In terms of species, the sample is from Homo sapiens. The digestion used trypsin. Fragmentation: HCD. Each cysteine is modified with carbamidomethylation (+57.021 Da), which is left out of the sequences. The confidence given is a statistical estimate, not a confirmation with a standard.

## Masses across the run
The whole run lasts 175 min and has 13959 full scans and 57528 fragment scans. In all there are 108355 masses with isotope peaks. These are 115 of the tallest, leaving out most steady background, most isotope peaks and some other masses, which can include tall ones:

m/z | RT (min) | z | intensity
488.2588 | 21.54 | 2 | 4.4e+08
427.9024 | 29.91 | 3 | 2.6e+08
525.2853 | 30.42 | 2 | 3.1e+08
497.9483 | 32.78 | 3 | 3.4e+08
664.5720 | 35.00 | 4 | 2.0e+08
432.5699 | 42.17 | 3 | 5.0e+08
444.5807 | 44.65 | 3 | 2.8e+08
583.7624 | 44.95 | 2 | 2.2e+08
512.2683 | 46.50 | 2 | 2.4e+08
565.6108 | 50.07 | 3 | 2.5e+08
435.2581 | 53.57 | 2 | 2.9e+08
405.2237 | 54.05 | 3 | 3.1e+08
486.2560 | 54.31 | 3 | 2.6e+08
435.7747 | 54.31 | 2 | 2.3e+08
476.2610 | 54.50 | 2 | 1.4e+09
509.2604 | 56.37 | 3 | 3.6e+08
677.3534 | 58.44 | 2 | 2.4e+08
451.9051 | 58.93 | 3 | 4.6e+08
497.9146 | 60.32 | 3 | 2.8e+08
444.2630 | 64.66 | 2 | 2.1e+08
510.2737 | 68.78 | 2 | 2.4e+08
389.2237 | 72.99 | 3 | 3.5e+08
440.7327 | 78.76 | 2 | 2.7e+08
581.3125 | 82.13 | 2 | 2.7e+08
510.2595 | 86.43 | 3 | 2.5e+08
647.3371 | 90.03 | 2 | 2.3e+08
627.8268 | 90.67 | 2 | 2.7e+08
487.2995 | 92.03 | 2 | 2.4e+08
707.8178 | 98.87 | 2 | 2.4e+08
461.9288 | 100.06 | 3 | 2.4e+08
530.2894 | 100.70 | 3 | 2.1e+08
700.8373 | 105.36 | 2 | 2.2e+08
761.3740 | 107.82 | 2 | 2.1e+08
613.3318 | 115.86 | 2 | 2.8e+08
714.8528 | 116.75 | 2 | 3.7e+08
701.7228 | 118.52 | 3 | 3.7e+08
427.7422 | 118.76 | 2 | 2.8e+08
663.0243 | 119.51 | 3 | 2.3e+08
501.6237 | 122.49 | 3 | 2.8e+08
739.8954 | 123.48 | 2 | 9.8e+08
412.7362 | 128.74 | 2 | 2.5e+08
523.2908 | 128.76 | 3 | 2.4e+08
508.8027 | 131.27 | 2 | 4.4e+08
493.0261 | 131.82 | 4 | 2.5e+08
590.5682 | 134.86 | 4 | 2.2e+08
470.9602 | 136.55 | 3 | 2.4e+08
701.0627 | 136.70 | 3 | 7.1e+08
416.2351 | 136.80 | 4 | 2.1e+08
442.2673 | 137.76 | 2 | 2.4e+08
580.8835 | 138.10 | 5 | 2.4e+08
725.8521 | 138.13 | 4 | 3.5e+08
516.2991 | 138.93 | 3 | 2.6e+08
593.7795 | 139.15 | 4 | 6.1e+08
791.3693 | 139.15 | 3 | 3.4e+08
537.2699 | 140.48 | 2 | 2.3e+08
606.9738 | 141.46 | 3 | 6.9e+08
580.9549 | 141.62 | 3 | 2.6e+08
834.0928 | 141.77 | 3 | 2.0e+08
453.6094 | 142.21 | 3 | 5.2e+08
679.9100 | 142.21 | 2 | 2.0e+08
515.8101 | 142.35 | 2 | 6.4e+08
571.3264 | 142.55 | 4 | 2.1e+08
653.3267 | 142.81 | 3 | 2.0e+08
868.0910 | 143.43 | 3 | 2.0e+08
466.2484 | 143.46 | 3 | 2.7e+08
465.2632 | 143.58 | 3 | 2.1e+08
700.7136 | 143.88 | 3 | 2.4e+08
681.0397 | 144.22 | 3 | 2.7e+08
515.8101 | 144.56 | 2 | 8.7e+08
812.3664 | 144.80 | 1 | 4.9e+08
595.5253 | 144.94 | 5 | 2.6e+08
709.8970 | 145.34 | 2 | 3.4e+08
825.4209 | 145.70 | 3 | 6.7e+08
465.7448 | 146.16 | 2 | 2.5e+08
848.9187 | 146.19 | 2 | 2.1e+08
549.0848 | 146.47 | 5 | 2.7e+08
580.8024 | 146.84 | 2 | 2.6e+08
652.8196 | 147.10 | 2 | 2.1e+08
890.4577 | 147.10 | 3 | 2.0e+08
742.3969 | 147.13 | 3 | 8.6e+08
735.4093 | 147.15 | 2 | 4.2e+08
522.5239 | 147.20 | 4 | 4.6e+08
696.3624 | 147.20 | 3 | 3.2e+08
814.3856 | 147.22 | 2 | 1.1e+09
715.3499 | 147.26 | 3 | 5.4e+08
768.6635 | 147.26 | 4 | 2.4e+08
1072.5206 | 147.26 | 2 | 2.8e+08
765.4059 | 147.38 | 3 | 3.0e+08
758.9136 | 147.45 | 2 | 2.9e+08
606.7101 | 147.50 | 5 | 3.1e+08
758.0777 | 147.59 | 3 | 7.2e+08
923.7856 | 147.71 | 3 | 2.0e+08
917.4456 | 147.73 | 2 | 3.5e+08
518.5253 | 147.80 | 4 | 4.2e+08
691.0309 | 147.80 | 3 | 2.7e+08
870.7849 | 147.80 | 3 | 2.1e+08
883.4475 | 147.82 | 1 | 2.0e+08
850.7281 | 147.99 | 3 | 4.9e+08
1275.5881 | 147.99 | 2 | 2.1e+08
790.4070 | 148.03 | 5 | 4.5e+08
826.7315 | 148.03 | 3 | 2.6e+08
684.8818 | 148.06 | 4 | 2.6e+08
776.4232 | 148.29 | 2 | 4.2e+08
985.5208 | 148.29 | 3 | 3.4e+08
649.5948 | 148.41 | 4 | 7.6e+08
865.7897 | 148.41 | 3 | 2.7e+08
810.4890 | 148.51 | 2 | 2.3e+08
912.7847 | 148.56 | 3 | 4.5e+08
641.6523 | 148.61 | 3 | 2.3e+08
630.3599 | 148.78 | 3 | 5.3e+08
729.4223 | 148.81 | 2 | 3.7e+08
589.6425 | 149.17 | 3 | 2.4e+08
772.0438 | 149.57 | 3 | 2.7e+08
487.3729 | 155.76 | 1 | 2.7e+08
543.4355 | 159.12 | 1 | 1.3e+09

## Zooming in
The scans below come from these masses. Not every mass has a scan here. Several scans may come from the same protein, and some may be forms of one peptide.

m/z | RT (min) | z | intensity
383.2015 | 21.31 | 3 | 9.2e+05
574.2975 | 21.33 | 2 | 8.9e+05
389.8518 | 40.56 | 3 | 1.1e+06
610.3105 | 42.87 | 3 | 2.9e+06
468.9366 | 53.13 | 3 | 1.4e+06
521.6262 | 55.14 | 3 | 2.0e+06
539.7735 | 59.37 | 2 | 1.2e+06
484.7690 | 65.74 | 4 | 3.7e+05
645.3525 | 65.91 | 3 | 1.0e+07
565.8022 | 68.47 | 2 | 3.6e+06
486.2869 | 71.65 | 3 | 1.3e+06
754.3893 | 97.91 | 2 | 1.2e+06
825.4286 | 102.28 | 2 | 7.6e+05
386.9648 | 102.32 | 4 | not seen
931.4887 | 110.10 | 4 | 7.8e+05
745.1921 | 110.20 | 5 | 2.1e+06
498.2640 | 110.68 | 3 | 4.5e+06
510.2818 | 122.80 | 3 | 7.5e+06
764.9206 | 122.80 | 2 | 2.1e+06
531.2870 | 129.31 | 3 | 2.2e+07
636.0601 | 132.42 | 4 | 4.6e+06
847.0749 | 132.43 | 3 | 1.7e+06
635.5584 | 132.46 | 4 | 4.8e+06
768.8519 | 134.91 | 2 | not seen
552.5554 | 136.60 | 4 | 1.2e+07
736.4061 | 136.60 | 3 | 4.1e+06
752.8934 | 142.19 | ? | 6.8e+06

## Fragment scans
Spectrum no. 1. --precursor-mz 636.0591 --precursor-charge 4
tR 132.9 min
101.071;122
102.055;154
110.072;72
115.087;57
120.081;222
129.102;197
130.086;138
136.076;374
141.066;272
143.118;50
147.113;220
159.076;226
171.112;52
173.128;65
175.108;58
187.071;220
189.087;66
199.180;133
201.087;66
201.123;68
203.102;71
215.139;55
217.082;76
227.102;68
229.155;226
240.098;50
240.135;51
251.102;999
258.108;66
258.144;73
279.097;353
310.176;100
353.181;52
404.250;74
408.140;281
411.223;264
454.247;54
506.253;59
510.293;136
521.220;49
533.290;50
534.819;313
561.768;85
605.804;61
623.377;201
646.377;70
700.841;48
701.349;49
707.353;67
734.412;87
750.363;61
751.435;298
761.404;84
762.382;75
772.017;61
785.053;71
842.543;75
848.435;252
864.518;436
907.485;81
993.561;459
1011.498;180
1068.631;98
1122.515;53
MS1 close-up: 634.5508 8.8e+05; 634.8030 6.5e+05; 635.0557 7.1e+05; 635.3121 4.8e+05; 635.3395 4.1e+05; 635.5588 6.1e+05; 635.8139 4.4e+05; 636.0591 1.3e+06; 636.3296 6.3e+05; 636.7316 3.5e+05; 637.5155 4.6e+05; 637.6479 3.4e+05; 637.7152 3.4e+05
Annotation:
ion	m/z
y(1) +K	147.113
y(3) +KE	404.250
y(4) +E	533.290
y(5) +L	646.377
y(6) +D	761.404
y(7) +S	848.435
y(8) +Y	1011.498
y(8)^2+	506.253
y(20)^3+	785.053
b(2) +AD	187.071
b(13)^2+	700.841
y(1)-H2O	129.102
y(1)-NH3	130.086
y(2)-H2O	258.144
y(9)-NH3^2+	561.768
a(2)	159.076
Q immonium	101.071
E immonium	102.055
Y immonium	136.076
b(13)^2+ M+1	701.349
Putative IDs: {"ADSEQLARSIAEEQYSDLEKEK as its M+2 isotope": "90%"}
From: Rho-associated protein kinase 2 (ROCK2, O75116)

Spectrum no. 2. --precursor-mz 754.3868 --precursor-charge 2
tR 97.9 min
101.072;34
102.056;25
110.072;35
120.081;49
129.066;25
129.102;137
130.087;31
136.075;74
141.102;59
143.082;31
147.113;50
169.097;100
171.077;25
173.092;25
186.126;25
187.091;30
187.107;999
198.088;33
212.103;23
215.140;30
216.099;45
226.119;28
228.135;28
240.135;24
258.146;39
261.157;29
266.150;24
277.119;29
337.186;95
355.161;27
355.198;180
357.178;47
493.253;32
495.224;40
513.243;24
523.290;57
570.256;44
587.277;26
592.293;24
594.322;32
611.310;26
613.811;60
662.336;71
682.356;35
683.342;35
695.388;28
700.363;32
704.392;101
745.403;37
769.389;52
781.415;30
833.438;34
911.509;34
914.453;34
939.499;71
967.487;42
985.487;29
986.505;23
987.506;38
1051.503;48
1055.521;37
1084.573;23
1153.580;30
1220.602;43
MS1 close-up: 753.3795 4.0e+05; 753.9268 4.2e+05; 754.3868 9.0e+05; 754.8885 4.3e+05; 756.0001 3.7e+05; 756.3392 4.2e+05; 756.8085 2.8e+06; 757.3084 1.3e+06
Annotation:
ion	m/z
y(2) +PA	187.107
y(3) +A	258.146
y(4) +P	355.198
y(6) +PA	523.290
y(7) +A	594.322
b(7)	587.277
b(8) +L	700.363
b(10) +VD	914.453
b(11) +A	985.487
b(13) +PA	1153.580
y(2)-H2O	169.097
y(3)-H2O	240.135
y(4)-H2O	337.186
b(2)-H2O	212.103
b(4)-NH3	355.161
b(7)-NH3	570.256
b(8)-H2O	682.356
b(8)-NH3	683.342
b(9)-H2O	781.415
b(11)-H2O	967.487
a(1)	101.072
internal-AG	129.066
internal-AA	143.082
internal-TA	173.092
internal-SAG-H2O	198.088
internal-SAG	216.099
internal-PAP	266.150
Putative IDs: {"QTAASAGLVDAPAPAPA": "90%"}
From: Synapsin-2 (SYN2, Q92777)

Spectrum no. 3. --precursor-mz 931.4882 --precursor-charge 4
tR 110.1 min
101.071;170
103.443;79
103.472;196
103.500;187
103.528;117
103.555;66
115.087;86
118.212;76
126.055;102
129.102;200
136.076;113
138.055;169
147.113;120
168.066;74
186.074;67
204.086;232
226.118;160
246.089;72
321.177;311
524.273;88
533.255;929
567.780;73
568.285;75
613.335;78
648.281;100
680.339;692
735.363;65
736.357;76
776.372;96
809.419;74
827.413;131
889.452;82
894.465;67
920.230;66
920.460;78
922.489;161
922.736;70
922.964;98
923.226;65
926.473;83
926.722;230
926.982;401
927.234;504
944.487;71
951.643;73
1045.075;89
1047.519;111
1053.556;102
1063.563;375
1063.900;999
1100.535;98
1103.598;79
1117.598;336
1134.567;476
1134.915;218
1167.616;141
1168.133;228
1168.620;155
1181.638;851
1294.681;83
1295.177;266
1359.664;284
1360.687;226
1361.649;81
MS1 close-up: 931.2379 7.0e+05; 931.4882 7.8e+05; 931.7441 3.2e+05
Annotation:
ion	m/z
y(1) +K	147.113
y(3) +SS	321.177
y(5) +PD	533.255
y(6) +D	648.281
y(7) +K	776.372
y(8) +L	889.452
y(10) +GT	1047.519
y(10)^2+	524.273
y(11) +S	1134.567
y(11)^2+	567.780
y(13) +PQ	1359.664
y(13)^2+	680.339
y(26)^3+	926.473
b(2) +MN	246.089
b(8)	944.487
b(11)^2+ +PAL	613.335
b(19)^2+	1053.556
b(20)^2+ +Q	1117.598
b(21)^2+ +Q	1181.638
b(29)^3+	1063.563
y(1)-H2O	129.102
y(14)-H2O^2+	735.363
b(12)-H2O	1294.681
b(19)-NH3^2+	1045.075
parent-NH3^4+	926.722
internal-PQ	226.118
Q immonium	101.071
y(11)^2+ M+1	568.285
b(29)^3+ M+1	1063.900
Putative IDs: {"MNQLLSRTPALSPQRPLTTQQPQSGTLKDPDSSK as its M+2 isotope": "90%"}
From: Synapsin-2 (SYN2, Q92777)

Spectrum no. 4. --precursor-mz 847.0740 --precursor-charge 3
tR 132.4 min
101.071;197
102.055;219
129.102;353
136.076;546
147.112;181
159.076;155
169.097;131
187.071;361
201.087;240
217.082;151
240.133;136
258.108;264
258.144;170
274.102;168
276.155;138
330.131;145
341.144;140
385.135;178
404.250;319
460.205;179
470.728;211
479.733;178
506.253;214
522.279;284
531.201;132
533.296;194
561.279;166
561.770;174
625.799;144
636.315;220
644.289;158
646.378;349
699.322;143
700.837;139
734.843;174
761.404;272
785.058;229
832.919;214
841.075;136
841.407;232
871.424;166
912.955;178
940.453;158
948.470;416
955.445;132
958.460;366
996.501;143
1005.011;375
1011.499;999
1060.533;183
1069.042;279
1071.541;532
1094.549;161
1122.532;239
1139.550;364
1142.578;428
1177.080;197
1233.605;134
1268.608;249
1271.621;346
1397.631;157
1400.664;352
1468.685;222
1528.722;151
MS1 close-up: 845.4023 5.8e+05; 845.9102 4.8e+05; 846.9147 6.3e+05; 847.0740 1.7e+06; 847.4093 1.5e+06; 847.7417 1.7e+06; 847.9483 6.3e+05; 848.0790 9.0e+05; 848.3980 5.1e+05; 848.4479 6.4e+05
Annotation:
ion	m/z
y(1) +K	147.112
y(2) +E	276.155
y(3) +K	404.250
y(4) +E	533.296
y(5) +L	646.378
y(6) +D	761.404
y(8) +YS	1011.499
y(8)^2+	506.253
y(9) +Q	1139.550
y(10) +E	1268.608
y(11) +E	1397.631
y(11)^2+	699.322
y(12) +A	1468.685
y(12)^2+	734.843
y(15)^2+ +RSI	912.955
y(16)^2+ +A	948.470
y(17)^2+ +L	1005.011
y(18)^2+ +Q	1069.042
y(20)^2+ +SE	1177.080
y(20)^3+	785.058
b(2) +AD	187.071
b(3) +S	274.102
b(5) +EQ	531.201
b(6) +L	644.289
b(8) +AR	871.424
b(9) +S	958.460
b(9)^2+	479.733
b(10) +I	1071.541
b(11) +A	1142.578
b(12) +E	1271.621
b(12)^2+	636.315
b(13) +E	1400.664
b(13)^2+	700.837
b(14) +Q	1528.722
y(1)-H2O	129.102
y(2)-H2O	258.144
y(9)-NH3	1122.532
y(9)-H2O^2+	561.279
y(9)-NH3^2+	561.770
y(10)-H2O^2+	625.799
y(17)-NH3^2+	996.501
y(18)-NH3^2+	1060.533
b(4)-H2O	385.135
b(9)-H2O	940.453
b(9)-H2O^2+	470.728
a(2)	159.076
parent-H2O^3+	841.075
parent-NH3^3+	841.407
internal-AE	201.087
internal-SE	217.082
internal-EQ	258.108
internal-AEE	330.131
Q immonium	101.071
E immonium	102.055
Y immonium	136.076
Putative IDs: {"ADSEQLARSIAEEQYSDLEKEK": "99%"}
From: Rho-associated protein kinase 2 (ROCK2, O75116)

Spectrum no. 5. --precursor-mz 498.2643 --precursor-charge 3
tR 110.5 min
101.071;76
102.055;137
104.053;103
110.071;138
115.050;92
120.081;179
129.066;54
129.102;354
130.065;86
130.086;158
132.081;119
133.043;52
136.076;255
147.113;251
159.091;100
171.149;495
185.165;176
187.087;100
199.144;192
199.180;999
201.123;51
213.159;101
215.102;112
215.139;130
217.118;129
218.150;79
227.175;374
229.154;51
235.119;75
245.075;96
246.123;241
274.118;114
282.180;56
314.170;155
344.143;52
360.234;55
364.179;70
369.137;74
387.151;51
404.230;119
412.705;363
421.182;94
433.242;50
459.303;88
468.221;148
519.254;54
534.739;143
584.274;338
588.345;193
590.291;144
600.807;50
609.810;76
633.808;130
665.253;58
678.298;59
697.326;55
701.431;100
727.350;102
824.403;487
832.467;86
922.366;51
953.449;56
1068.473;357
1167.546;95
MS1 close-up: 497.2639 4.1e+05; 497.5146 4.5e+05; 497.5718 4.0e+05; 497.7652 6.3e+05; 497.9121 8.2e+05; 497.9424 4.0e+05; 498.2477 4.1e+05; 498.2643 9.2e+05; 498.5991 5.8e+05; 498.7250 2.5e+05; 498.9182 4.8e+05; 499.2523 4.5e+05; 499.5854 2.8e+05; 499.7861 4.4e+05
Annotation:
ion	m/z
y(1) +K	147.113
y(2) +A	218.150
y(3) +W	404.230
y(4) +D	519.254
y(5) +A	590.291
y(6) +H	727.350
y(6)^2+	364.179
y(7) +P	824.403
y(7)^2+	412.705
y(8) +E	953.449
y(9) +D	1068.473
y(9)^2+	534.739
y(10) +V	1167.546
y(10)^2+	584.274
y(11)^2+ +V	633.808
b(2) +LL	227.175
y(1)-H2O	129.102
y(1)-NH3	130.086
y(2)-NH3	201.123
y(8)-H2O^2+	468.221
a(2)	199.180
internal-VV-CO	171.149
internal-LV-CO	185.165
internal-VV	199.144
internal-LV	213.159
internal-VD	215.102
internal-PH	235.119
internal-DE	245.075
internal-VVD	314.170
internal-VDE	344.143
internal-PHAD	421.182
internal-PHADWA	678.298
E immonium	102.055
H immonium	110.071
W immonium	159.091
Putative IDs: {"LLVVDEPHADWAK": "99%"}
From: Synapsin-2 (SYN2, Q92777)

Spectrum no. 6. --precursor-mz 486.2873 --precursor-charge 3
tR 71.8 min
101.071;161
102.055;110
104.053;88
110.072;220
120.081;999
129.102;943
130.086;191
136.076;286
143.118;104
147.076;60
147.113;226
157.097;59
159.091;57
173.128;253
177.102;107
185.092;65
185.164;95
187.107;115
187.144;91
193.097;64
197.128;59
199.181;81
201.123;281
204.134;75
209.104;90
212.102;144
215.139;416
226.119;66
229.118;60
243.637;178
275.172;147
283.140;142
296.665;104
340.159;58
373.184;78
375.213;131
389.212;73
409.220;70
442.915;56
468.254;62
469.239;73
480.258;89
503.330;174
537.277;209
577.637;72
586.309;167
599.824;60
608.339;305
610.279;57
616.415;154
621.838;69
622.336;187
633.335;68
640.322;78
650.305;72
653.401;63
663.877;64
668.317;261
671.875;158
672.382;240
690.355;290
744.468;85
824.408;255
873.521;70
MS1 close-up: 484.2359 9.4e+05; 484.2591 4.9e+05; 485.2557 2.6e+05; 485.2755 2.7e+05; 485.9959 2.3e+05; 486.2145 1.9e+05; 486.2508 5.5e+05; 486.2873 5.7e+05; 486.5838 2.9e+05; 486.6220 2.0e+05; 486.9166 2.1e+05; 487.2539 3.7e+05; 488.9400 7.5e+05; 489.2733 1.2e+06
Annotation:
ion	m/z
y(1) +K	147.113
y(4) +SRL	503.330
y(5) +L	616.415
y(6) +Q	744.468
y(7) +E	873.521
y(10)^2+ +DVQ	608.339
y(11)^2+ +K	672.382
y(1)-H2O	129.102
y(1)-NH3	130.086
y(10)-NH3^2+	599.824
y(11)-NH3^2+	663.877
b(7)-NH3	824.408
Q immonium	101.071
E immonium	102.055
Putative IDs: {"LKDVQEQLSRLK": "99%"}
From: Rho-associated protein kinase 2 (ROCK2, O75116)
Further peaks fit a co-eluting peptide: TVAHAGMVGFPNAGK (3+), giving b(2) 201.123, y(2) 204.134, y(3) 275.172, y(4) 389.212, b(4) 409.220, b(5) 480.258, b(6) 537.277, y(6) 633.335, b(7) 668.317, y(7) 690.355

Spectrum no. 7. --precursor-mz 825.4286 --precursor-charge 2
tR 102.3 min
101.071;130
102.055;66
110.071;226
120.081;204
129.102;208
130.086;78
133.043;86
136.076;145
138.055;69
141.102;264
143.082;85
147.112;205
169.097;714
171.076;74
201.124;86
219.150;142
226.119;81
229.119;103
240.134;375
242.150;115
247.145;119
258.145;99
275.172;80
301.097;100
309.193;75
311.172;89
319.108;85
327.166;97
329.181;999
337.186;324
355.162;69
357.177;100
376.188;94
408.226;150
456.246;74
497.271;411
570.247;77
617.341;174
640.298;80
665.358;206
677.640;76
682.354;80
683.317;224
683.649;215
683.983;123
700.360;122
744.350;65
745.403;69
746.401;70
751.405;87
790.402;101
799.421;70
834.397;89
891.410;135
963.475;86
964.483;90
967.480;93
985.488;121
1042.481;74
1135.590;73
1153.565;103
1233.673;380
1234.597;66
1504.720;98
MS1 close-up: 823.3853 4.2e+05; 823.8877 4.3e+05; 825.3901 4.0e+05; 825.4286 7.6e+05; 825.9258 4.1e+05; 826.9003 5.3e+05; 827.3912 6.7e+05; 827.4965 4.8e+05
Relative to scan 2, the neutral mass is about 142.08 Da heavier. Recurring here: scan 2's b(8), b(11) and b(13). Moved by the same mass: scan 2's y(4) to 497.271 (y(6) here), y(6) to 665.358 (y(8) here).
Annotation:
ion	m/z
y(4)	329.181
y(6) +PA	497.271
y(8) +PA	665.358
b(8)	700.360
b(9) +V	799.421
b(11) +DA	985.488
b(13) +PA	1153.565
y(2)-H2O	143.082
y(4)-H2O	311.172
b(4)-NH3	355.162
b(7)-NH3	570.247
b(8)-H2O	682.354
b(11)-H2O	967.480
a(1)	101.071
internal-APA	240.134
internal-AGL	242.150
internal-APAP	337.186
Putative IDs: {"QTAASAGLVDAPAPAPAAA": "90%"}
From: Synapsin-2 (SYN2, Q92777)

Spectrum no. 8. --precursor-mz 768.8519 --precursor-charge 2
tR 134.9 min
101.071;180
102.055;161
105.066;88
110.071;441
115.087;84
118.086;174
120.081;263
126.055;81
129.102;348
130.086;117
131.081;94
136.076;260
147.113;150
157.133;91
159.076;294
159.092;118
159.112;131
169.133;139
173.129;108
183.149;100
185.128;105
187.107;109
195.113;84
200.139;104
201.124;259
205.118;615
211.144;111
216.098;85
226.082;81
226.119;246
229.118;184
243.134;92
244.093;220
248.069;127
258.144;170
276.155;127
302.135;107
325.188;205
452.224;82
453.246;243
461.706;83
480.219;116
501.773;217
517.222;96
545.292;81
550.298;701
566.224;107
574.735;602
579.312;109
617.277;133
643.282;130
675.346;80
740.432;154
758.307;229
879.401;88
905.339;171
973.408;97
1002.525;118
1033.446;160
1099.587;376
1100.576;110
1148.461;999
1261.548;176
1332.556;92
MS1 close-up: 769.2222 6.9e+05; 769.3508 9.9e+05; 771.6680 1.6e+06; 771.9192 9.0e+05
Annotation:
ion	m/z
y(1) +V	118.086
y(2) +S	205.118
y(3) +A	276.155
b(2) +VE	229.118
b(4) +NH	480.219
b(5) +Y	643.282
b(6) +D	758.307
b(8) +FQ	1033.446
b(8)^2+	517.222
b(9) +D	1148.461
b(9)^2+	574.735
b(10) +I	1261.548
y(2)-H2O	187.107
y(3)-H2O	258.144
b(9)-NH3^2+	566.224
a(2)	201.124
a(4)	452.224
internal-AS-CO	131.081
internal-IA-CO	157.133
internal-AS	159.076
internal-IA	185.128
internal-EN-CO	216.098
internal-EN-H2O	226.082
internal-EN	244.093
Q immonium	101.071
E immonium	102.055
H immonium	110.071
F immonium	120.081
Y immonium	136.076
Putative IDs: {"VENHYDFQDIASV": "99%"}
From: Synapsin-2 (SYN2, Q92777)

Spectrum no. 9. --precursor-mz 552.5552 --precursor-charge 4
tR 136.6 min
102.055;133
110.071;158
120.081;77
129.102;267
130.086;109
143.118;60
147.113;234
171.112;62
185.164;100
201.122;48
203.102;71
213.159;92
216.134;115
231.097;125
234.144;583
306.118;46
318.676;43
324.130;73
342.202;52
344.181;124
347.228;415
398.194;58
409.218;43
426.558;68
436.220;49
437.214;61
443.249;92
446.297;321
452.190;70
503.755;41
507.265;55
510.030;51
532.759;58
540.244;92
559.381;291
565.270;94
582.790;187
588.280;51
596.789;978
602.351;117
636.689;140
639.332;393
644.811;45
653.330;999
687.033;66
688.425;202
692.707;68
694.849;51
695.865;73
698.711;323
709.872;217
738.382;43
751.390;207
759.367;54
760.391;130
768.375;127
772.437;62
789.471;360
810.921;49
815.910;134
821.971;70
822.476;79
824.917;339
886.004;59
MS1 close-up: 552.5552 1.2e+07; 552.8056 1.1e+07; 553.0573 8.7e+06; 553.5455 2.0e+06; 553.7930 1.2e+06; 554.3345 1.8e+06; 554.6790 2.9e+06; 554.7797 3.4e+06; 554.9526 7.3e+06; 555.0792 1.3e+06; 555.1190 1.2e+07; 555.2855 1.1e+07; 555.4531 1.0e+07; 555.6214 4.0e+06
Annotation:
ion	m/z
y(1) +K	147.113
y(2) +S	234.144
y(3) +I	347.228
y(4) +V	446.297
y(5) +L	559.381
y(6) +E	688.425
y(7) +T	789.471
y(13)^2+	772.437
y(14)^2+ +V	821.971
y(15)^2+ +Q	886.004
y(16)^3+ +H	636.689
y(17)^4+ +E	510.030
y(18)^3+ +G	698.711
b(2) +IG	171.112
b(4) +EH	437.214
b(5) +Q	565.270
b(9)^2+	532.759
b(10)^2+ +Q	596.789
b(10)^3+	398.194
b(11)^2+ +L	653.330
b(12)^2+ +I	709.872
b(13)^2+ +T	760.391
b(13)^3+	507.265
b(14)^2+ +E	824.917
y(1)-H2O	129.102
y(1)-NH3	130.086
y(2)-H2O	216.134
b(10)-NH3^2+	588.280
b(11)-NH3^2+	644.811
b(13)-H2O^2+	751.390
b(14)-H2O^2+	815.910
a(2)	143.118
a(4)	409.218
internal-LV-CO	185.164
internal-IS	201.122
internal-TE-CO	203.102
internal-LV	213.159
internal-TE	231.097
internal-GEH-H2O	306.118
internal-GEH	324.130
internal-ELV	342.202
internal-ITE	344.181
internal-TELV	443.249
internal-GEHQ	452.190
E immonium	102.055
H immonium	110.071
y(14)^2+ M+1	822.476
Putative IDs: {"IGEHQVEDRQLITELVISK": "99%"}
From: Synapsin-2 (SYN2, Q92777)

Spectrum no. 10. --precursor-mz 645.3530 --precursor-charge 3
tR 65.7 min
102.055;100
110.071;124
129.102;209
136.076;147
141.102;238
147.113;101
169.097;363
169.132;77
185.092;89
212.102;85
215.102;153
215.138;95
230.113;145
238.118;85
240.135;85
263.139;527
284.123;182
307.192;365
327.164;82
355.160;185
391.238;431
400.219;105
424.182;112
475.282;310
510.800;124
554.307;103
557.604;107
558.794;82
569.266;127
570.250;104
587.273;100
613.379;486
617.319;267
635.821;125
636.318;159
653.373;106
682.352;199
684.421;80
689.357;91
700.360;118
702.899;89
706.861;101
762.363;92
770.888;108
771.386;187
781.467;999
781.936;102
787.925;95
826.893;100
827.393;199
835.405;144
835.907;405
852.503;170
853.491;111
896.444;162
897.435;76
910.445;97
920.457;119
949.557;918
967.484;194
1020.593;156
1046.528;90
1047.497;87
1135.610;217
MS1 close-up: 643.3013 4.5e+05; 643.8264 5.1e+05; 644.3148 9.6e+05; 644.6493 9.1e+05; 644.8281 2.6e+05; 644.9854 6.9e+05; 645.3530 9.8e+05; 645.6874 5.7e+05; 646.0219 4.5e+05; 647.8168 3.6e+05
Relative to scan 7, this peptide measures about 284.19 Da heavier. The peaks in common include that scan's b(8). Moved by the same mass: scan 7's y(4) to 613.379 (y(6) here), y(6) to 781.467 (y(8) here), y(8) to 949.557 (y(10) here).
Annotation:
ion	m/z
y(1) +K	147.113
y(6)	613.379
y(6)^2+	307.192
y(7) +A	684.421
y(8) +P	781.467
y(8)^2+	391.238
y(9) +A	852.503
y(10) +P	949.557
y(10)^2+	475.282
y(11) +A	1020.593
y(11)^2+	510.800
y(12) +D	1135.610
y(15)^2+ +GLV	702.899
y(17)^2+ +SA	781.936
b(2) +QT	230.113
b(7)	587.273
b(8) +L	700.360
y(1)-H2O	129.102
b(2)-H2O	212.102
b(3)-NH3	284.123
b(4)-NH3	355.160
b(7)-H2O	569.266
b(7)-NH3	570.250
b(8)-H2O	682.352
b(10)-H2O	896.444
b(10)-NH3	897.435
b(11)-H2O	967.484
internal-AP-CO	141.102
internal-AP	169.097
internal-VD	215.102
internal-APA	240.135
Putative IDs: {"QTAASAGLVDAPAPAPAAARK": "99%"}
From: Synapsin-2 (SYN2, Q92777)

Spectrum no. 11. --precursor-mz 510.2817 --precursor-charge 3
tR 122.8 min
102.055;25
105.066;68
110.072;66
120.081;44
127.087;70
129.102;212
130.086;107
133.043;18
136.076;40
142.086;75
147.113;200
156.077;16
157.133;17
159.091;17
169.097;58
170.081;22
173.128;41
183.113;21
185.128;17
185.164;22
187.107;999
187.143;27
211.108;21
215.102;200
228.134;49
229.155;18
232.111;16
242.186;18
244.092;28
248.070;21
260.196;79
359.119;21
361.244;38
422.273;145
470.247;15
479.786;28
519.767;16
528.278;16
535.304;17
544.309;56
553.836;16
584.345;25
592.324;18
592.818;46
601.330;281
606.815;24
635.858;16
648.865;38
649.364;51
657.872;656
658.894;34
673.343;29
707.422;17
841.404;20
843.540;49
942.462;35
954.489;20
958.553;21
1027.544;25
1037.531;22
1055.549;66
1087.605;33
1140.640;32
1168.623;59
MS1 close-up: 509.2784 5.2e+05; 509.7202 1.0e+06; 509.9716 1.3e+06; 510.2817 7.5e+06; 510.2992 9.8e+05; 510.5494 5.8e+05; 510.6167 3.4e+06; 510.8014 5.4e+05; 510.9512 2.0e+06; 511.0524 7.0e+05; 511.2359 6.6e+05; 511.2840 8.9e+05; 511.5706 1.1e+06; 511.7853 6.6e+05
Annotation:
ion	m/z
y(1) +K	147.113
y(2) +L	260.196
y(3) +T	361.244
y(7)	843.540
y(7)^2+	422.273
y(8)^2+ +D	479.786
y(9) +E	1087.605
y(9)^2+	544.309
y(10)^2+ +N	601.330
y(11)^2+ +L	657.872
b(2) +DV	215.102
y(1)-H2O	129.102
y(1)-NH3	130.086
y(2)-H2O	242.186
y(4)-NH3^2+	229.155
y(9)-H2O^2+	535.304
y(10)-H2O^2+	592.324
y(10)-NH3^2+	592.818
y(11)-H2O^2+	648.865
y(11)-NH3^2+	649.364
a(2)	187.107
internal-LN	228.134
internal-NE	244.092
internal-NED	359.119
E immonium	102.055
Putative IDs: {"DVLNEDVRNLTLK": "99%"}
From: Rho-associated protein kinase 2 (ROCK2, O75116)

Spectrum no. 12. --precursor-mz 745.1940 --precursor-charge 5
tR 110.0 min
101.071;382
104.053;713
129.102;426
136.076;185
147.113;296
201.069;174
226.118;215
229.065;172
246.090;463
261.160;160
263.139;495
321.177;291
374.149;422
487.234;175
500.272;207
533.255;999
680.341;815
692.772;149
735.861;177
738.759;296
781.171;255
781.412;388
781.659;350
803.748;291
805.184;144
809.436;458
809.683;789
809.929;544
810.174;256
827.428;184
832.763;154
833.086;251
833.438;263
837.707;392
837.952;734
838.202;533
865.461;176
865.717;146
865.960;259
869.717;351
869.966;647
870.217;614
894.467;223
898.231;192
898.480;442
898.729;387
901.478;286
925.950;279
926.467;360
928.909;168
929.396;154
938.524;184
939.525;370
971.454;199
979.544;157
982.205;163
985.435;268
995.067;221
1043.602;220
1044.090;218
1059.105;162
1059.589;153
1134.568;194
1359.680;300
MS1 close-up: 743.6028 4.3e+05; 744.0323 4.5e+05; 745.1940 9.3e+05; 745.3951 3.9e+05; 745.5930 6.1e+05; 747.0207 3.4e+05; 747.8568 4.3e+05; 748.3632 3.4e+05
Annotation:
ion	m/z
y(1) +K	147.113
y(3) +SS	321.177
y(5) +PD	533.255
y(11)	1134.568
y(13) +PQ	1359.680
y(13)^2+	680.341
y(22)^3+	803.748
y(23)^3+ +S	832.763
b(2) +MN	246.090
b(3) +Q	374.149
b(4) +L	487.234
y(1)-H2O	129.102
y(14)-NH3^2+	735.861
b(2)-NH3	229.065
Q immonium	101.071
M immonium	104.053
Putative IDs: {"MNQLLSRTPALSPQRPLTTQQPQSGTLKDPDSSK as its M+1 isotope": "90%"}
From: Synapsin-2 (SYN2, Q92777)

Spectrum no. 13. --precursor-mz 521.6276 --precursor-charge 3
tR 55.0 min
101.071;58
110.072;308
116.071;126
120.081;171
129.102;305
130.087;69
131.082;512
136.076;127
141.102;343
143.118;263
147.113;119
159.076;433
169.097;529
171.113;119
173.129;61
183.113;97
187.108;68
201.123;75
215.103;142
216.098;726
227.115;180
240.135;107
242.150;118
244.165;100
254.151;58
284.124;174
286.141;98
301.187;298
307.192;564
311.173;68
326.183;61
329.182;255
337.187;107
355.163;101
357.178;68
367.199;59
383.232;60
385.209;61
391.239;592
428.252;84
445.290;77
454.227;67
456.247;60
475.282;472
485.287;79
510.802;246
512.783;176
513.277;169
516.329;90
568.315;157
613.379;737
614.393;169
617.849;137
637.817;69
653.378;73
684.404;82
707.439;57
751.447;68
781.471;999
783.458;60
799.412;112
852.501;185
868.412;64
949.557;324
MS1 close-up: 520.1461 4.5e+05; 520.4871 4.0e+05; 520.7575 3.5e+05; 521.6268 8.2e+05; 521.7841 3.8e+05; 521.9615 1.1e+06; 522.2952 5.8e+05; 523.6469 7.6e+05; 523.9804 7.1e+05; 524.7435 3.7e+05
Against scan 10, the neutral mass is about 371.18 Da lighter. The peaks in common include scan 10's y(6), y(6)^2+, y(8), y(8)^2+, y(9), y(10), y(10)^2+ and y(11)^2+. Shifted by that mass: that scan's b(7) to 216.098 (b(3) here), b(8) to 329.182 (b(4) here).
Annotation:
ion	m/z
y(1) +K	147.113
y(4) +AAR	445.290
y(5) +A	516.329
y(6) +P	613.379
y(6)^2+	307.192
y(8) +PA	781.471
y(8)^2+	391.239
y(9) +A	852.501
y(10) +P	949.557
y(10)^2+	475.282
y(11)^2+ +A	510.802
y(12)^2+ +D	568.315
y(13)^2+ +V	617.849
b(2) +SA	159.076
b(3) +G	216.098
b(4) +L	329.182
b(5) +V	428.252
y(1)-H2O	129.102
y(1)-NH3	130.087
b(4)-H2O	311.173
a(2)	131.082
a(4)	301.187
internal-AP-CO	141.102
internal-GL-CO	143.118
internal-AP	169.097
internal-GL	171.113
internal-VD-CO	187.108
internal-VD	215.103
internal-APA	240.135
internal-AGL	242.150
internal-DAP	284.124
internal-VDA	286.141
internal-APAP	337.187
internal-DAPA	355.163
internal-GLVD	385.209
Putative IDs: {"SAGLVDAPAPAPAAARK": "99%"}
From: Synapsin-2 (SYN2, Q92777)

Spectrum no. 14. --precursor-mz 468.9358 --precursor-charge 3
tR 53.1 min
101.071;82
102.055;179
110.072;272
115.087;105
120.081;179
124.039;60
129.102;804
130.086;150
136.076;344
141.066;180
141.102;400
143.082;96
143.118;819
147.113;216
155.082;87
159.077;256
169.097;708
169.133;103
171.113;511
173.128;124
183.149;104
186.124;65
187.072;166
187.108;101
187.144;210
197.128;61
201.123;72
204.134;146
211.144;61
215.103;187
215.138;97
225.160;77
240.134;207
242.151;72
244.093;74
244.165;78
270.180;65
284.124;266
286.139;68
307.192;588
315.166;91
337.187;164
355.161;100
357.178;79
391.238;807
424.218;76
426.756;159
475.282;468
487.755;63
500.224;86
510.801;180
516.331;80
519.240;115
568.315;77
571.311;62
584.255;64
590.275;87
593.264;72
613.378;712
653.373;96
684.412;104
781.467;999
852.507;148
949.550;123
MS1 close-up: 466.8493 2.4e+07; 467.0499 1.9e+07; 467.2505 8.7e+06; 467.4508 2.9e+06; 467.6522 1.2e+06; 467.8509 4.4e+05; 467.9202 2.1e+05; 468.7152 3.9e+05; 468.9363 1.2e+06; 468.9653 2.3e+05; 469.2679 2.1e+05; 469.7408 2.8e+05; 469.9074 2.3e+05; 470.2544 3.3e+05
Relative to scan 13, this peptide measures about 158.08 Da lighter. Recurring here: that scan's y(6)^2+, y(8), y(8)^2+, y(9), y(10), y(10)^2+, y(11)^2+ and y(12)^2+. Moved by the same mass: that scan's b(4) to 171.113 (b(2) here), b(5) to 270.180 (b(3) here).
Annotation:
ion	m/z
y(1) +K	147.113
y(6)	613.378
y(6)^2+	307.192
y(7) +A	684.412
y(8) +P	781.467
y(8)^2+	391.238
y(9) +A	852.507
y(9)^2+	426.756
y(10) +P	949.550
y(10)^2+	475.282
y(11)^2+ +A	510.801
y(12)^2+ +D	568.315
b(2) +GL	171.113
b(3) +V	270.180
y(1)-H2O	129.102
y(1)-NH3	130.086
a(2)	143.118
internal-AA-CO	115.087
internal-AP-CO	141.102
internal-AA	143.082
internal-DA-CO	159.077
internal-AP	169.097
internal-DA	187.072
internal-VD-CO	187.108
internal-VD	215.103
internal-APA	240.134
internal-DAP	284.124
internal-VDA	286.139
internal-APAP	337.187
internal-DAPA	355.161
Putative IDs: {"GLVDAPAPAPAAARK": "99%"}
From: Synapsin-2 (SYN2, Q92777)

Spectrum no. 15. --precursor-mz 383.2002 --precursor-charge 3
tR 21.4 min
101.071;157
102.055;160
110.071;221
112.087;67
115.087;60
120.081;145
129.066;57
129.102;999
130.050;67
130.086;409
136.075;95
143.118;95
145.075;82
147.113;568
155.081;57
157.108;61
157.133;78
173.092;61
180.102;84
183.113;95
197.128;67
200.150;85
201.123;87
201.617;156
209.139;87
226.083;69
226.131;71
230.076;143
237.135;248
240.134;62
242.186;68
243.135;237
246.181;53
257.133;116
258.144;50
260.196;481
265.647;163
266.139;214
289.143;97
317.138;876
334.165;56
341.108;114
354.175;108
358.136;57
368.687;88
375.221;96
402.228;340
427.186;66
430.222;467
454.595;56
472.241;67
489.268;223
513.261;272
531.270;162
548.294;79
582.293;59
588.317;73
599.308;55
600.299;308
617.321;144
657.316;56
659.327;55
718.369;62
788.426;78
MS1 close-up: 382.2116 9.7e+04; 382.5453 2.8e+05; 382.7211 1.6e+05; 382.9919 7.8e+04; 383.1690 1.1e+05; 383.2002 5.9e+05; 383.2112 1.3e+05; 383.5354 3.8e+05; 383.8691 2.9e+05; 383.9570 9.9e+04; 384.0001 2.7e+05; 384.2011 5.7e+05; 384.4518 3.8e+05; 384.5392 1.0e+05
Annotation:
ion	m/z
y(1) +K	147.113
y(2) +L	260.196
y(3) +D	375.221
y(4) +N	489.268
y(5) +Q	617.321
y(6) +T	718.369
b(2) +RC	317.138
b(3) +L	430.222
b(4) +T	531.270
b(4)^2+	266.139
b(5) +Q	659.327
y(1)-H2O	129.102
y(1)-NH3	130.086
y(2)-H2O	242.186
y(4)-NH3	472.241
y(5)-H2O	599.308
y(5)-NH3	600.299
b(4)-H2O	513.261
b(4)-H2O^2+	257.133
a(2)	289.143
a(3)	402.228
internal-ND	230.076
internal-QND	358.136
Q immonium	101.071
R-NH3 immonium	112.087
Putative IDs: {"RCLTQNDLK": "99%"}
From: Rho-associated protein kinase 2 (ROCK2, O75116)

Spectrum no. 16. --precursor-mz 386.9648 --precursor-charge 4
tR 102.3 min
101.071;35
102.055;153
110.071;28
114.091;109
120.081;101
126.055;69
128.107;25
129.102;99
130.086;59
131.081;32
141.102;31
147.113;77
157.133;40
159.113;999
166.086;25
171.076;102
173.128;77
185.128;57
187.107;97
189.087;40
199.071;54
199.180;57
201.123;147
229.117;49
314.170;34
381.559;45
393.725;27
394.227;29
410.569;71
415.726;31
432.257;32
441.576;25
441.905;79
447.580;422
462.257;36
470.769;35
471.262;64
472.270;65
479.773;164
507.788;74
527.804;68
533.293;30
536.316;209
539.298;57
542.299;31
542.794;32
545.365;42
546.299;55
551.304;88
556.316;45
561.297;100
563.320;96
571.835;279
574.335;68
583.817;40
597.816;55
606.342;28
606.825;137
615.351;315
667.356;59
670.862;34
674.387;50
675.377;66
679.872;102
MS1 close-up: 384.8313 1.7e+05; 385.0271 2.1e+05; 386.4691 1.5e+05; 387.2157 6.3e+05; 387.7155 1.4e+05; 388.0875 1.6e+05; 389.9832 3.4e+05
Annotation:
ion	m/z
y(1) +K	147.113
y(3) +RE	432.257
y(4) +E	561.297
y(5) +L	674.387
y(7)^2+ +RQ	479.773
y(8)^2+ +L	536.316
y(9)^2+ +A	571.835
y(9)^3+	381.559
y(10)^2+ +S	615.351
y(10)^3+	410.569
y(11)^2+ +E	679.872
b(2) +SV	187.107
y(1)-H2O	129.102
y(1)-NH3	130.086
y(7)-H2O^2+	470.769
y(7)-NH3^2+	471.262
y(8)-NH3^2+	527.804
y(9)-NH3^2+	563.320
y(10)-H2O^2+	606.342
y(11)-H2O^2+	670.862
a(2)	159.113
internal-AL-CO	157.133
internal-AL	185.128
internal-VE-CO	201.123
internal-VE	229.117
Q immonium	101.071
E immonium	102.055
Putative IDs: {"SVESALRQLEREK": "99%"}
From: Rho-associated protein kinase 2 (ROCK2, O75116)

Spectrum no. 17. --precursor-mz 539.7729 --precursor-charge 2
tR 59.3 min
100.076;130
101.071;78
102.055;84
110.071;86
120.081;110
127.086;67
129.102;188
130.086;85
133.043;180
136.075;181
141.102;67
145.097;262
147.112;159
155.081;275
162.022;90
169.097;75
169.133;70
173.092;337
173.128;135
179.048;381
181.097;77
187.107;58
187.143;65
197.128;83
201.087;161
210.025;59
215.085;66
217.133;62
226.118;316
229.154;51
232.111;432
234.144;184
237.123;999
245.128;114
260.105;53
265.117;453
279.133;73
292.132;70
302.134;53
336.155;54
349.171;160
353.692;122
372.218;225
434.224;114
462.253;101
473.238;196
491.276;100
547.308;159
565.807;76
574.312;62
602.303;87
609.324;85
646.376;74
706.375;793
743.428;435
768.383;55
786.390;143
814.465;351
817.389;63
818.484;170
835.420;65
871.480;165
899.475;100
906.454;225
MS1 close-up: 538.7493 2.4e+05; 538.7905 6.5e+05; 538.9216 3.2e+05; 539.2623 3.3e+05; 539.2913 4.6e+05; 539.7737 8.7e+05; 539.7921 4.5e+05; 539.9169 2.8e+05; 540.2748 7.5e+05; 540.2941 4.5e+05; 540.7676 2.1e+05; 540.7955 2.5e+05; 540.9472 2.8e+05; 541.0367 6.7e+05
Annotation:
ion	m/z
y(1) +K	147.112
y(2) +S	234.144
y(3) +D	349.171
y(4) +I	462.253
y(5) +F	609.324
y(6) +P	706.375
y(6)^2+	353.692
y(7) +E	835.420
y(8) +A	906.454
b(2) +AT	173.092
y(1)-H2O	129.102
y(1)-NH3	130.086
b(2)-H2O	155.081
b(3)-H2O	226.118
a(2)	145.097
internal-TAE	302.134
internal-PFID	473.238
E immonium	102.055
F immonium	120.081
Putative IDs: {"ATAEPFIDSK": "99%"}
From: Synapsin-2 (SYN2, Q92777)

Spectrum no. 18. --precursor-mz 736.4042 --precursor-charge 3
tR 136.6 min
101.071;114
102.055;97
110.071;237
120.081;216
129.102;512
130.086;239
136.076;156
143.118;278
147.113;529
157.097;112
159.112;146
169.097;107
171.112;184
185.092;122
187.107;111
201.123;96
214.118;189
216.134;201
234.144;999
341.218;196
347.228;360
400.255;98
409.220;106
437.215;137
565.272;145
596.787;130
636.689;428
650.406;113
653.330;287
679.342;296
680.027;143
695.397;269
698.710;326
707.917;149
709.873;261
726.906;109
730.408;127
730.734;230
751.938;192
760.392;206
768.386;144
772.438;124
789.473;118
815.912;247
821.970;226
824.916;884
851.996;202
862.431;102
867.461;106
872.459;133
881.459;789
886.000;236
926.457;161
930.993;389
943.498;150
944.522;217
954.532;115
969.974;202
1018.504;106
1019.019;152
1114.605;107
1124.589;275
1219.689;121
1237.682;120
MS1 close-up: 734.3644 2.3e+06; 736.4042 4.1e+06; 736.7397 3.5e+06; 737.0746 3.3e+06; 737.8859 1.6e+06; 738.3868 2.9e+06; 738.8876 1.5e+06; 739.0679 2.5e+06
The same neutral mass as scan 9, in a different charge state and at about the same time. Shared peaks include scan 9's y(2), y(3), y(7), y(13)^2+, y(14)^2+, y(15)^2+, y(16)^3+ and y(18)^3+.
Annotation:
ion	m/z
y(1) +K	147.113
y(2) +S	234.144
y(3) +I	347.228
y(7)	789.473
y(11)^2+	650.406
y(12)^2+ +D	707.917
y(13)^2+ +E	772.438
y(14)^2+ +V	821.970
y(15)^2+ +Q	886.000
y(16)^2+ +H	954.532
y(16)^3+	636.689
y(18)^3+ +GE	698.710
b(2) +IG	171.112
b(4) +EH	437.215
b(5) +Q	565.272
b(10)^2+	596.787
b(11)^2+ +L	653.330
b(12)^2+ +I	709.873
b(13)^2+ +T	760.392
b(14)^2+ +E	824.916
b(15)^2+ +L	881.459
b(16)^2+ +V	930.993
y(1)-H2O	129.102
y(1)-NH3	130.086
y(2)-H2O	216.134
b(14)-H2O^2+	815.912
b(15)-H2O^2+	872.459
a(2)	143.118
a(4)	409.220
parent-H2O^3+	730.408
parent-NH3^3+	730.734
internal-IS	201.123
Q immonium	101.071
E immonium	102.055
H immonium	110.071
Putative IDs: {"IGEHQVEDRQLITELVISK": "99%"}
From: Synapsin-2 (SYN2, Q92777)

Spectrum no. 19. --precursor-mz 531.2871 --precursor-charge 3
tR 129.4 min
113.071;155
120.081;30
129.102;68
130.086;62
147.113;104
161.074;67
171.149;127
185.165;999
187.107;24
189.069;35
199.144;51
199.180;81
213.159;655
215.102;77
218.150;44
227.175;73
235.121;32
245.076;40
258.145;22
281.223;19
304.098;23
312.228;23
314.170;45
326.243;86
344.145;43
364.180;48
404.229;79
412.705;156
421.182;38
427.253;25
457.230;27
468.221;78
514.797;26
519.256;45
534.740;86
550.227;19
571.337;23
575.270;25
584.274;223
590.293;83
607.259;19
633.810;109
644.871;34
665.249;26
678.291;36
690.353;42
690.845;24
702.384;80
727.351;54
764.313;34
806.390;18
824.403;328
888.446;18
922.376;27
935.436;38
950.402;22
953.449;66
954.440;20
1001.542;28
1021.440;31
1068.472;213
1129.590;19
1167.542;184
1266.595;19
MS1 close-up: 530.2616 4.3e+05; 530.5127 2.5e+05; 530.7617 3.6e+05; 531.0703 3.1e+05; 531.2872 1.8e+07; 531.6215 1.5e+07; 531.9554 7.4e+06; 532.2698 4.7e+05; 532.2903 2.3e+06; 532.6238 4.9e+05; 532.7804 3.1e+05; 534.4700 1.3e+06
Compared with scan 5, the neutral mass is about 99.07 Da heavier. Recurring here: scan 5's y(7), y(7)^2+, y(8), y(9), y(9)^2+, y(10), y(10)^2+ and y(11)^2+. Moved by the same mass: that scan's b(2) to 326.243 (b(3) here).
Annotation:
ion	m/z
y(1) +K	147.113
y(2) +A	218.150
y(3) +W	404.229
y(4) +D	519.256
y(5) +A	590.293
y(6) +H	727.351
y(6)^2+	364.180
y(7) +P	824.403
y(7)^2+	412.705
y(8) +E	953.449
y(9) +D	1068.472
y(9)^2+	534.740
y(10) +V	1167.542
y(10)^2+	584.274
y(11)^2+ +V	633.810
y(12)^2+ +L	690.353
b(2) +VL	213.159
b(3) +L	326.243
y(1)-H2O	129.102
y(1)-NH3	130.086
y(7)-H2O	806.390
y(8)-H2O	935.436
y(8)-H2O^2+	468.221
y(10)-H2O^2+	575.270
a(2)	185.165
internal-VV-CO	171.149
internal-VD-CO	187.107
internal-VV	199.144
internal-LL-CO	199.180
internal-VD	215.102
internal-LL	227.175
internal-DE	245.076
internal-LVV	312.228
internal-VVD	314.170
internal-VDE	344.145
internal-PHAD	421.182
internal-LVVD	427.253
internal-PHADW	607.259
Putative IDs: {"VLLVVDEPHADWAK": "99%"}
From: Synapsin-2 (SYN2, Q92777)

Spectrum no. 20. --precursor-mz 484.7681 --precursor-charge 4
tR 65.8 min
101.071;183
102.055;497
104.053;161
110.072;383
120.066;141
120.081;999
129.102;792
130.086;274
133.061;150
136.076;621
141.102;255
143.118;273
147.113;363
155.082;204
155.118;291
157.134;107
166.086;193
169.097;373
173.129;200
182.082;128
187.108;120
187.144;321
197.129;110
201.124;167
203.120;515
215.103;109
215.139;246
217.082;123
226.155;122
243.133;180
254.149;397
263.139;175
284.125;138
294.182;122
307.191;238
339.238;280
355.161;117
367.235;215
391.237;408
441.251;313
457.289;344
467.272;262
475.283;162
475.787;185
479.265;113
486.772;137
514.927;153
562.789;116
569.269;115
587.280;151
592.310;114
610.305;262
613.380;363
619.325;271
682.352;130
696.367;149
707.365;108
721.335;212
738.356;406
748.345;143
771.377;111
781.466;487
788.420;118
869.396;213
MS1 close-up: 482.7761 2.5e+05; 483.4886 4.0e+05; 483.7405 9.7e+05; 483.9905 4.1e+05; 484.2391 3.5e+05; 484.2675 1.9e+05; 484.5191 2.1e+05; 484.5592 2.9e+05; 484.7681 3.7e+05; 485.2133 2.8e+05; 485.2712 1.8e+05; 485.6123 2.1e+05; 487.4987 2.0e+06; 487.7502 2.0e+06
Annotation:
ion	m/z
y(1) +K	147.113
y(6)	613.380
y(6)^2+	307.191
y(8) +PA	781.466
y(8)^2+	391.237
y(10)^2+ +PA	475.283
b(7)	587.280
y(1)-H2O	129.102
y(1)-NH3	130.086
b(3)-NH3	284.125
b(4)-NH3	355.161
b(7)-H2O	569.269
b(8)-H2O	682.352
a(1)	101.071
y(10)^2+ M+1	475.787
Putative IDs: {"QTAASAGLVDAPAPAPAAARK as its M+2 isotope": "90%"}
From: Synapsin-2 (SYN2, Q92777)

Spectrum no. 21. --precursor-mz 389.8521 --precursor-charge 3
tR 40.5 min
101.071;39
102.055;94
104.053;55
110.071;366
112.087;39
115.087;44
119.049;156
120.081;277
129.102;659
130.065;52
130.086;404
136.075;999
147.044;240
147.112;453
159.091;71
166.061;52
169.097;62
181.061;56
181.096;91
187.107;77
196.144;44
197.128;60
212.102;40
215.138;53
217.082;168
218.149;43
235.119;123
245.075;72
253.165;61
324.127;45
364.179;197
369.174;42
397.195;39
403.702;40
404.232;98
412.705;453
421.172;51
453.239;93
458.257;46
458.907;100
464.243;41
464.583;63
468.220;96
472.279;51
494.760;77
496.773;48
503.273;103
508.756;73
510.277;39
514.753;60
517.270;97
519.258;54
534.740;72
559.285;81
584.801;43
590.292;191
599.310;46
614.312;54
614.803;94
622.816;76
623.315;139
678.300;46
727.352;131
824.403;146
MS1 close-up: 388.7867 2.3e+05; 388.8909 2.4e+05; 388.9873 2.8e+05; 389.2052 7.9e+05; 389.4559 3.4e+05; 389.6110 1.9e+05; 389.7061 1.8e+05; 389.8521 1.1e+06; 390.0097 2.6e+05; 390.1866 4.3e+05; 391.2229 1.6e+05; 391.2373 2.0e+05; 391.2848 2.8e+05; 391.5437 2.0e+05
Compared with scan 5, the neutral mass is about 325.24 Da lighter. The peaks in common include that scan's y(3), y(4), y(5), y(6), y(6)^2+, y(7), y(7)^2+ and y(9)^2+.
Annotation:
ion	m/z
y(1) +K	147.112
y(2) +A	218.149
y(3) +W	404.232
y(4) +D	519.258
y(5) +A	590.292
y(6) +H	727.352
y(6)^2+	364.179
y(7) +P	824.403
y(7)^2+	412.705
y(9)^2+ +DE	534.740
y(1)-H2O	129.102
y(1)-NH3	130.086
y(7)-H2O^2+	403.702
y(8)-H2O^2+	468.220
a(2)	187.107
internal-HAD	324.127
internal-PHADWA	678.300
E immonium	102.055
H immonium	110.071
W immonium	159.091
Putative IDs: {"VDEPHADWAK": "99%"}
From: Synapsin-2 (SYN2, Q92777)

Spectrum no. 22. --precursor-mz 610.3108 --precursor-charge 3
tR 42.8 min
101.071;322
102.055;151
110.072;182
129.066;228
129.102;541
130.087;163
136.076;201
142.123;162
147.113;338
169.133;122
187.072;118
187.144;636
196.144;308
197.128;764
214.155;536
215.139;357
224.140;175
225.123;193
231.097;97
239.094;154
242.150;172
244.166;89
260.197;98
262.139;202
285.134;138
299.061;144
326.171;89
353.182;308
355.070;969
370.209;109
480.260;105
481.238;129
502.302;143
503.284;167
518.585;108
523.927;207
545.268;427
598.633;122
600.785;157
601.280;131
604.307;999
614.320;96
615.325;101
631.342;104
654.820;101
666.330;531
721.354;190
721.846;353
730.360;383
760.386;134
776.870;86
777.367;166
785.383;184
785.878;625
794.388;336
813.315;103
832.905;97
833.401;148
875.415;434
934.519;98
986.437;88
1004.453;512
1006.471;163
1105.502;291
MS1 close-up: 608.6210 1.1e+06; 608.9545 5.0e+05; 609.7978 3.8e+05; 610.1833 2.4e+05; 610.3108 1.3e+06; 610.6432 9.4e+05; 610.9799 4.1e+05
Annotation:
ion	m/z
y(1) +K	147.113
y(2) +D	262.139
y(4) +LQ	503.284
y(9)^2+	545.268
y(11)^2+ +LE	666.330
y(12)^2+ +Q	730.360
y(13)^2+ +Q	794.388
b(2) +QI	242.150
b(3) +Q	370.209
y(1)-H2O	129.102
y(1)-NH3	130.087
y(5)-NH3	601.280
y(10)-H2O^2+	600.785
y(12)-H2O^2+	721.354
y(12)-NH3^2+	721.846
y(13)-H2O^2+	785.383
y(13)-NH3^2+	785.878
b(2)-H2O	224.140
b(2)-NH3	225.123
b(3)-NH3	353.182
b(4)-H2O	480.260
b(4)-NH3	481.238
b(11)-H2O^2+	654.820
b(14)-H2O^2+	832.905
b(14)-NH3^2+	833.401
a(1)	101.071
a(2)	214.155
parent-H2O^3+	604.307
E immonium	102.055
Putative IDs: {"QIQQLESNNRDLQDK": "99%"}
From: Rho-associated protein kinase 2 (ROCK2, O75116)

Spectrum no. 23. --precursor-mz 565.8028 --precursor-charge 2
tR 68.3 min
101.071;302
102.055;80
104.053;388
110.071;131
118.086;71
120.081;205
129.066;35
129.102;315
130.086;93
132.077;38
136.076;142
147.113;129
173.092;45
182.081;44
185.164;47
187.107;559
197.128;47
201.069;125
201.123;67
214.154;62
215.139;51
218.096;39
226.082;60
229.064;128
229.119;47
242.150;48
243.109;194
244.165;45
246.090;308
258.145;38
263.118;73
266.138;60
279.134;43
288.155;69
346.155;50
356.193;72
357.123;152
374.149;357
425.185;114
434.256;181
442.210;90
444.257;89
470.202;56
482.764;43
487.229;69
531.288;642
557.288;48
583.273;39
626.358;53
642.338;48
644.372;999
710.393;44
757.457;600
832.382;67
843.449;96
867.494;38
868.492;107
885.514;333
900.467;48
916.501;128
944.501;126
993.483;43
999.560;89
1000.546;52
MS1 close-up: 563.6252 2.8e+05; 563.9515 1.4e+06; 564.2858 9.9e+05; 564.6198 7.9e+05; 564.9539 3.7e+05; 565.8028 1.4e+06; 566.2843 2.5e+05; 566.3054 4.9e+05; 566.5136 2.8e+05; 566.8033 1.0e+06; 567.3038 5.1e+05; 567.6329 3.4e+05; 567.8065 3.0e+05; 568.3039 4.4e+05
Annotation:
ion	m/z
y(2) +PA	187.107
y(3) +T	288.155
y(4) +R	444.257
y(5) +S	531.288
y(6) +L	644.372
y(7) +L	757.457
y(8) +Q	885.514
y(9) +N	999.560
b(2) +MN	246.090
b(3) +Q	374.149
b(4) +L	487.229
b(7) +LSR	843.449
b(8) +T	944.501
y(6)-H2O	626.358
y(8)-NH3	868.492
y(8)-H2O^2+	434.256
b(2)-NH3	229.064
b(3)-NH3	357.123
b(4)-NH3	470.202
a(2)	218.096
a(3)	346.155
a(8)	916.501
parent-NH3^2+	557.288
internal-LS	201.123
internal-QL-CO	214.154
internal-QL	242.150
internal-NQ	243.109
internal-NQL	356.193
Q immonium	101.071
M immonium	104.053
Putative IDs: {"MNQLLSRTPA": "99%"}
From: Synapsin-2 (SYN2, Q92777)

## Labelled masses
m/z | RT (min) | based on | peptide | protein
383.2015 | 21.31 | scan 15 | RCLTQNDLK | ROCK2
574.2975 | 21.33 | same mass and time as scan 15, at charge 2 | RCLTQNDLK | ROCK2
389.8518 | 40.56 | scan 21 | VDEPHADWAK | SYN2
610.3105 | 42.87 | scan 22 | QIQQLESNNRDLQDK | ROCK2
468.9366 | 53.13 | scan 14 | GLVDAPAPAPAAARK | SYN2
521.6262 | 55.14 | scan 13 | SAGLVDAPAPAPAAARK | SYN2
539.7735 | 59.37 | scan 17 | ATAEPFIDSK | SYN2
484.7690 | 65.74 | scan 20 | QTAASAGLVDAPAPAPAAARK as its M+2 isotope | SYN2
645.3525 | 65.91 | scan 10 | QTAASAGLVDAPAPAPAAARK | SYN2
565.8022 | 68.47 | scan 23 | MNQLLSRTPA | SYN2
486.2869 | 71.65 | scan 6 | LKDVQEQLSRLK | ROCK2
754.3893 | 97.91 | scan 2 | QTAASAGLVDAPAPAPA | SYN2
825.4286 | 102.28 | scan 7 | QTAASAGLVDAPAPAPAAA | SYN2
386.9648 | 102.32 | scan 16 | SVESALRQLEREK | ROCK2
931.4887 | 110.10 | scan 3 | MNQLLSRTPALSPQRPLTTQQPQSGTLKDPDSSK as its M+2 isotope | SYN2
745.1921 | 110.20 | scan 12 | MNQLLSRTPALSPQRPLTTQQPQSGTLKDPDSSK as its M+1 isotope | SYN2
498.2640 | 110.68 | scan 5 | LLVVDEPHADWAK | SYN2
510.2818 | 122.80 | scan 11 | DVLNEDVRNLTLK | ROCK2
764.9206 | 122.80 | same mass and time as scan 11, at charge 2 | DVLNEDVRNLTLK | ROCK2
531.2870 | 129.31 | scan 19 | VLLVVDEPHADWAK | SYN2
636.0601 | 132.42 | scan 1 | ADSEQLARSIAEEQYSDLEKEK as its M+2 isotope | ROCK2
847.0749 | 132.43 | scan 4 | ADSEQLARSIAEEQYSDLEKEK | ROCK2
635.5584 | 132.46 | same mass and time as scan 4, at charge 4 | ADSEQLARSIAEEQYSDLEKEK | ROCK2
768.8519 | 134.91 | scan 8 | VENHYDFQDIASV | SYN2
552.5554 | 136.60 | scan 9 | IGEHQVEDRQLITELVISK | SYN2
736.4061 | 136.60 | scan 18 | IGEHQVEDRQLITELVISK | SYN2
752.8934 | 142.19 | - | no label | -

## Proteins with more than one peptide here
- Scans 1, 4, 6, 11, 15, 16 and 22: 6 peptides of Rho-associated protein kinase 2 (ROCK2, O75116). These scans cover residues 493-505, 591-605, 783-795, 803-811, 922-943 and 996-1007 of its 1388 residues.
- Scans 2, 3, 5, 7, 8, 9, 10, 12, 13, 14, 17, 18, 19, 20, 21 and 23: 13 peptides of Synapsin-2 (SYN2, Q92777). These scans cover residues 92-112, 115-128, 282-294, 302-311 and 395-447 of its 582 residues.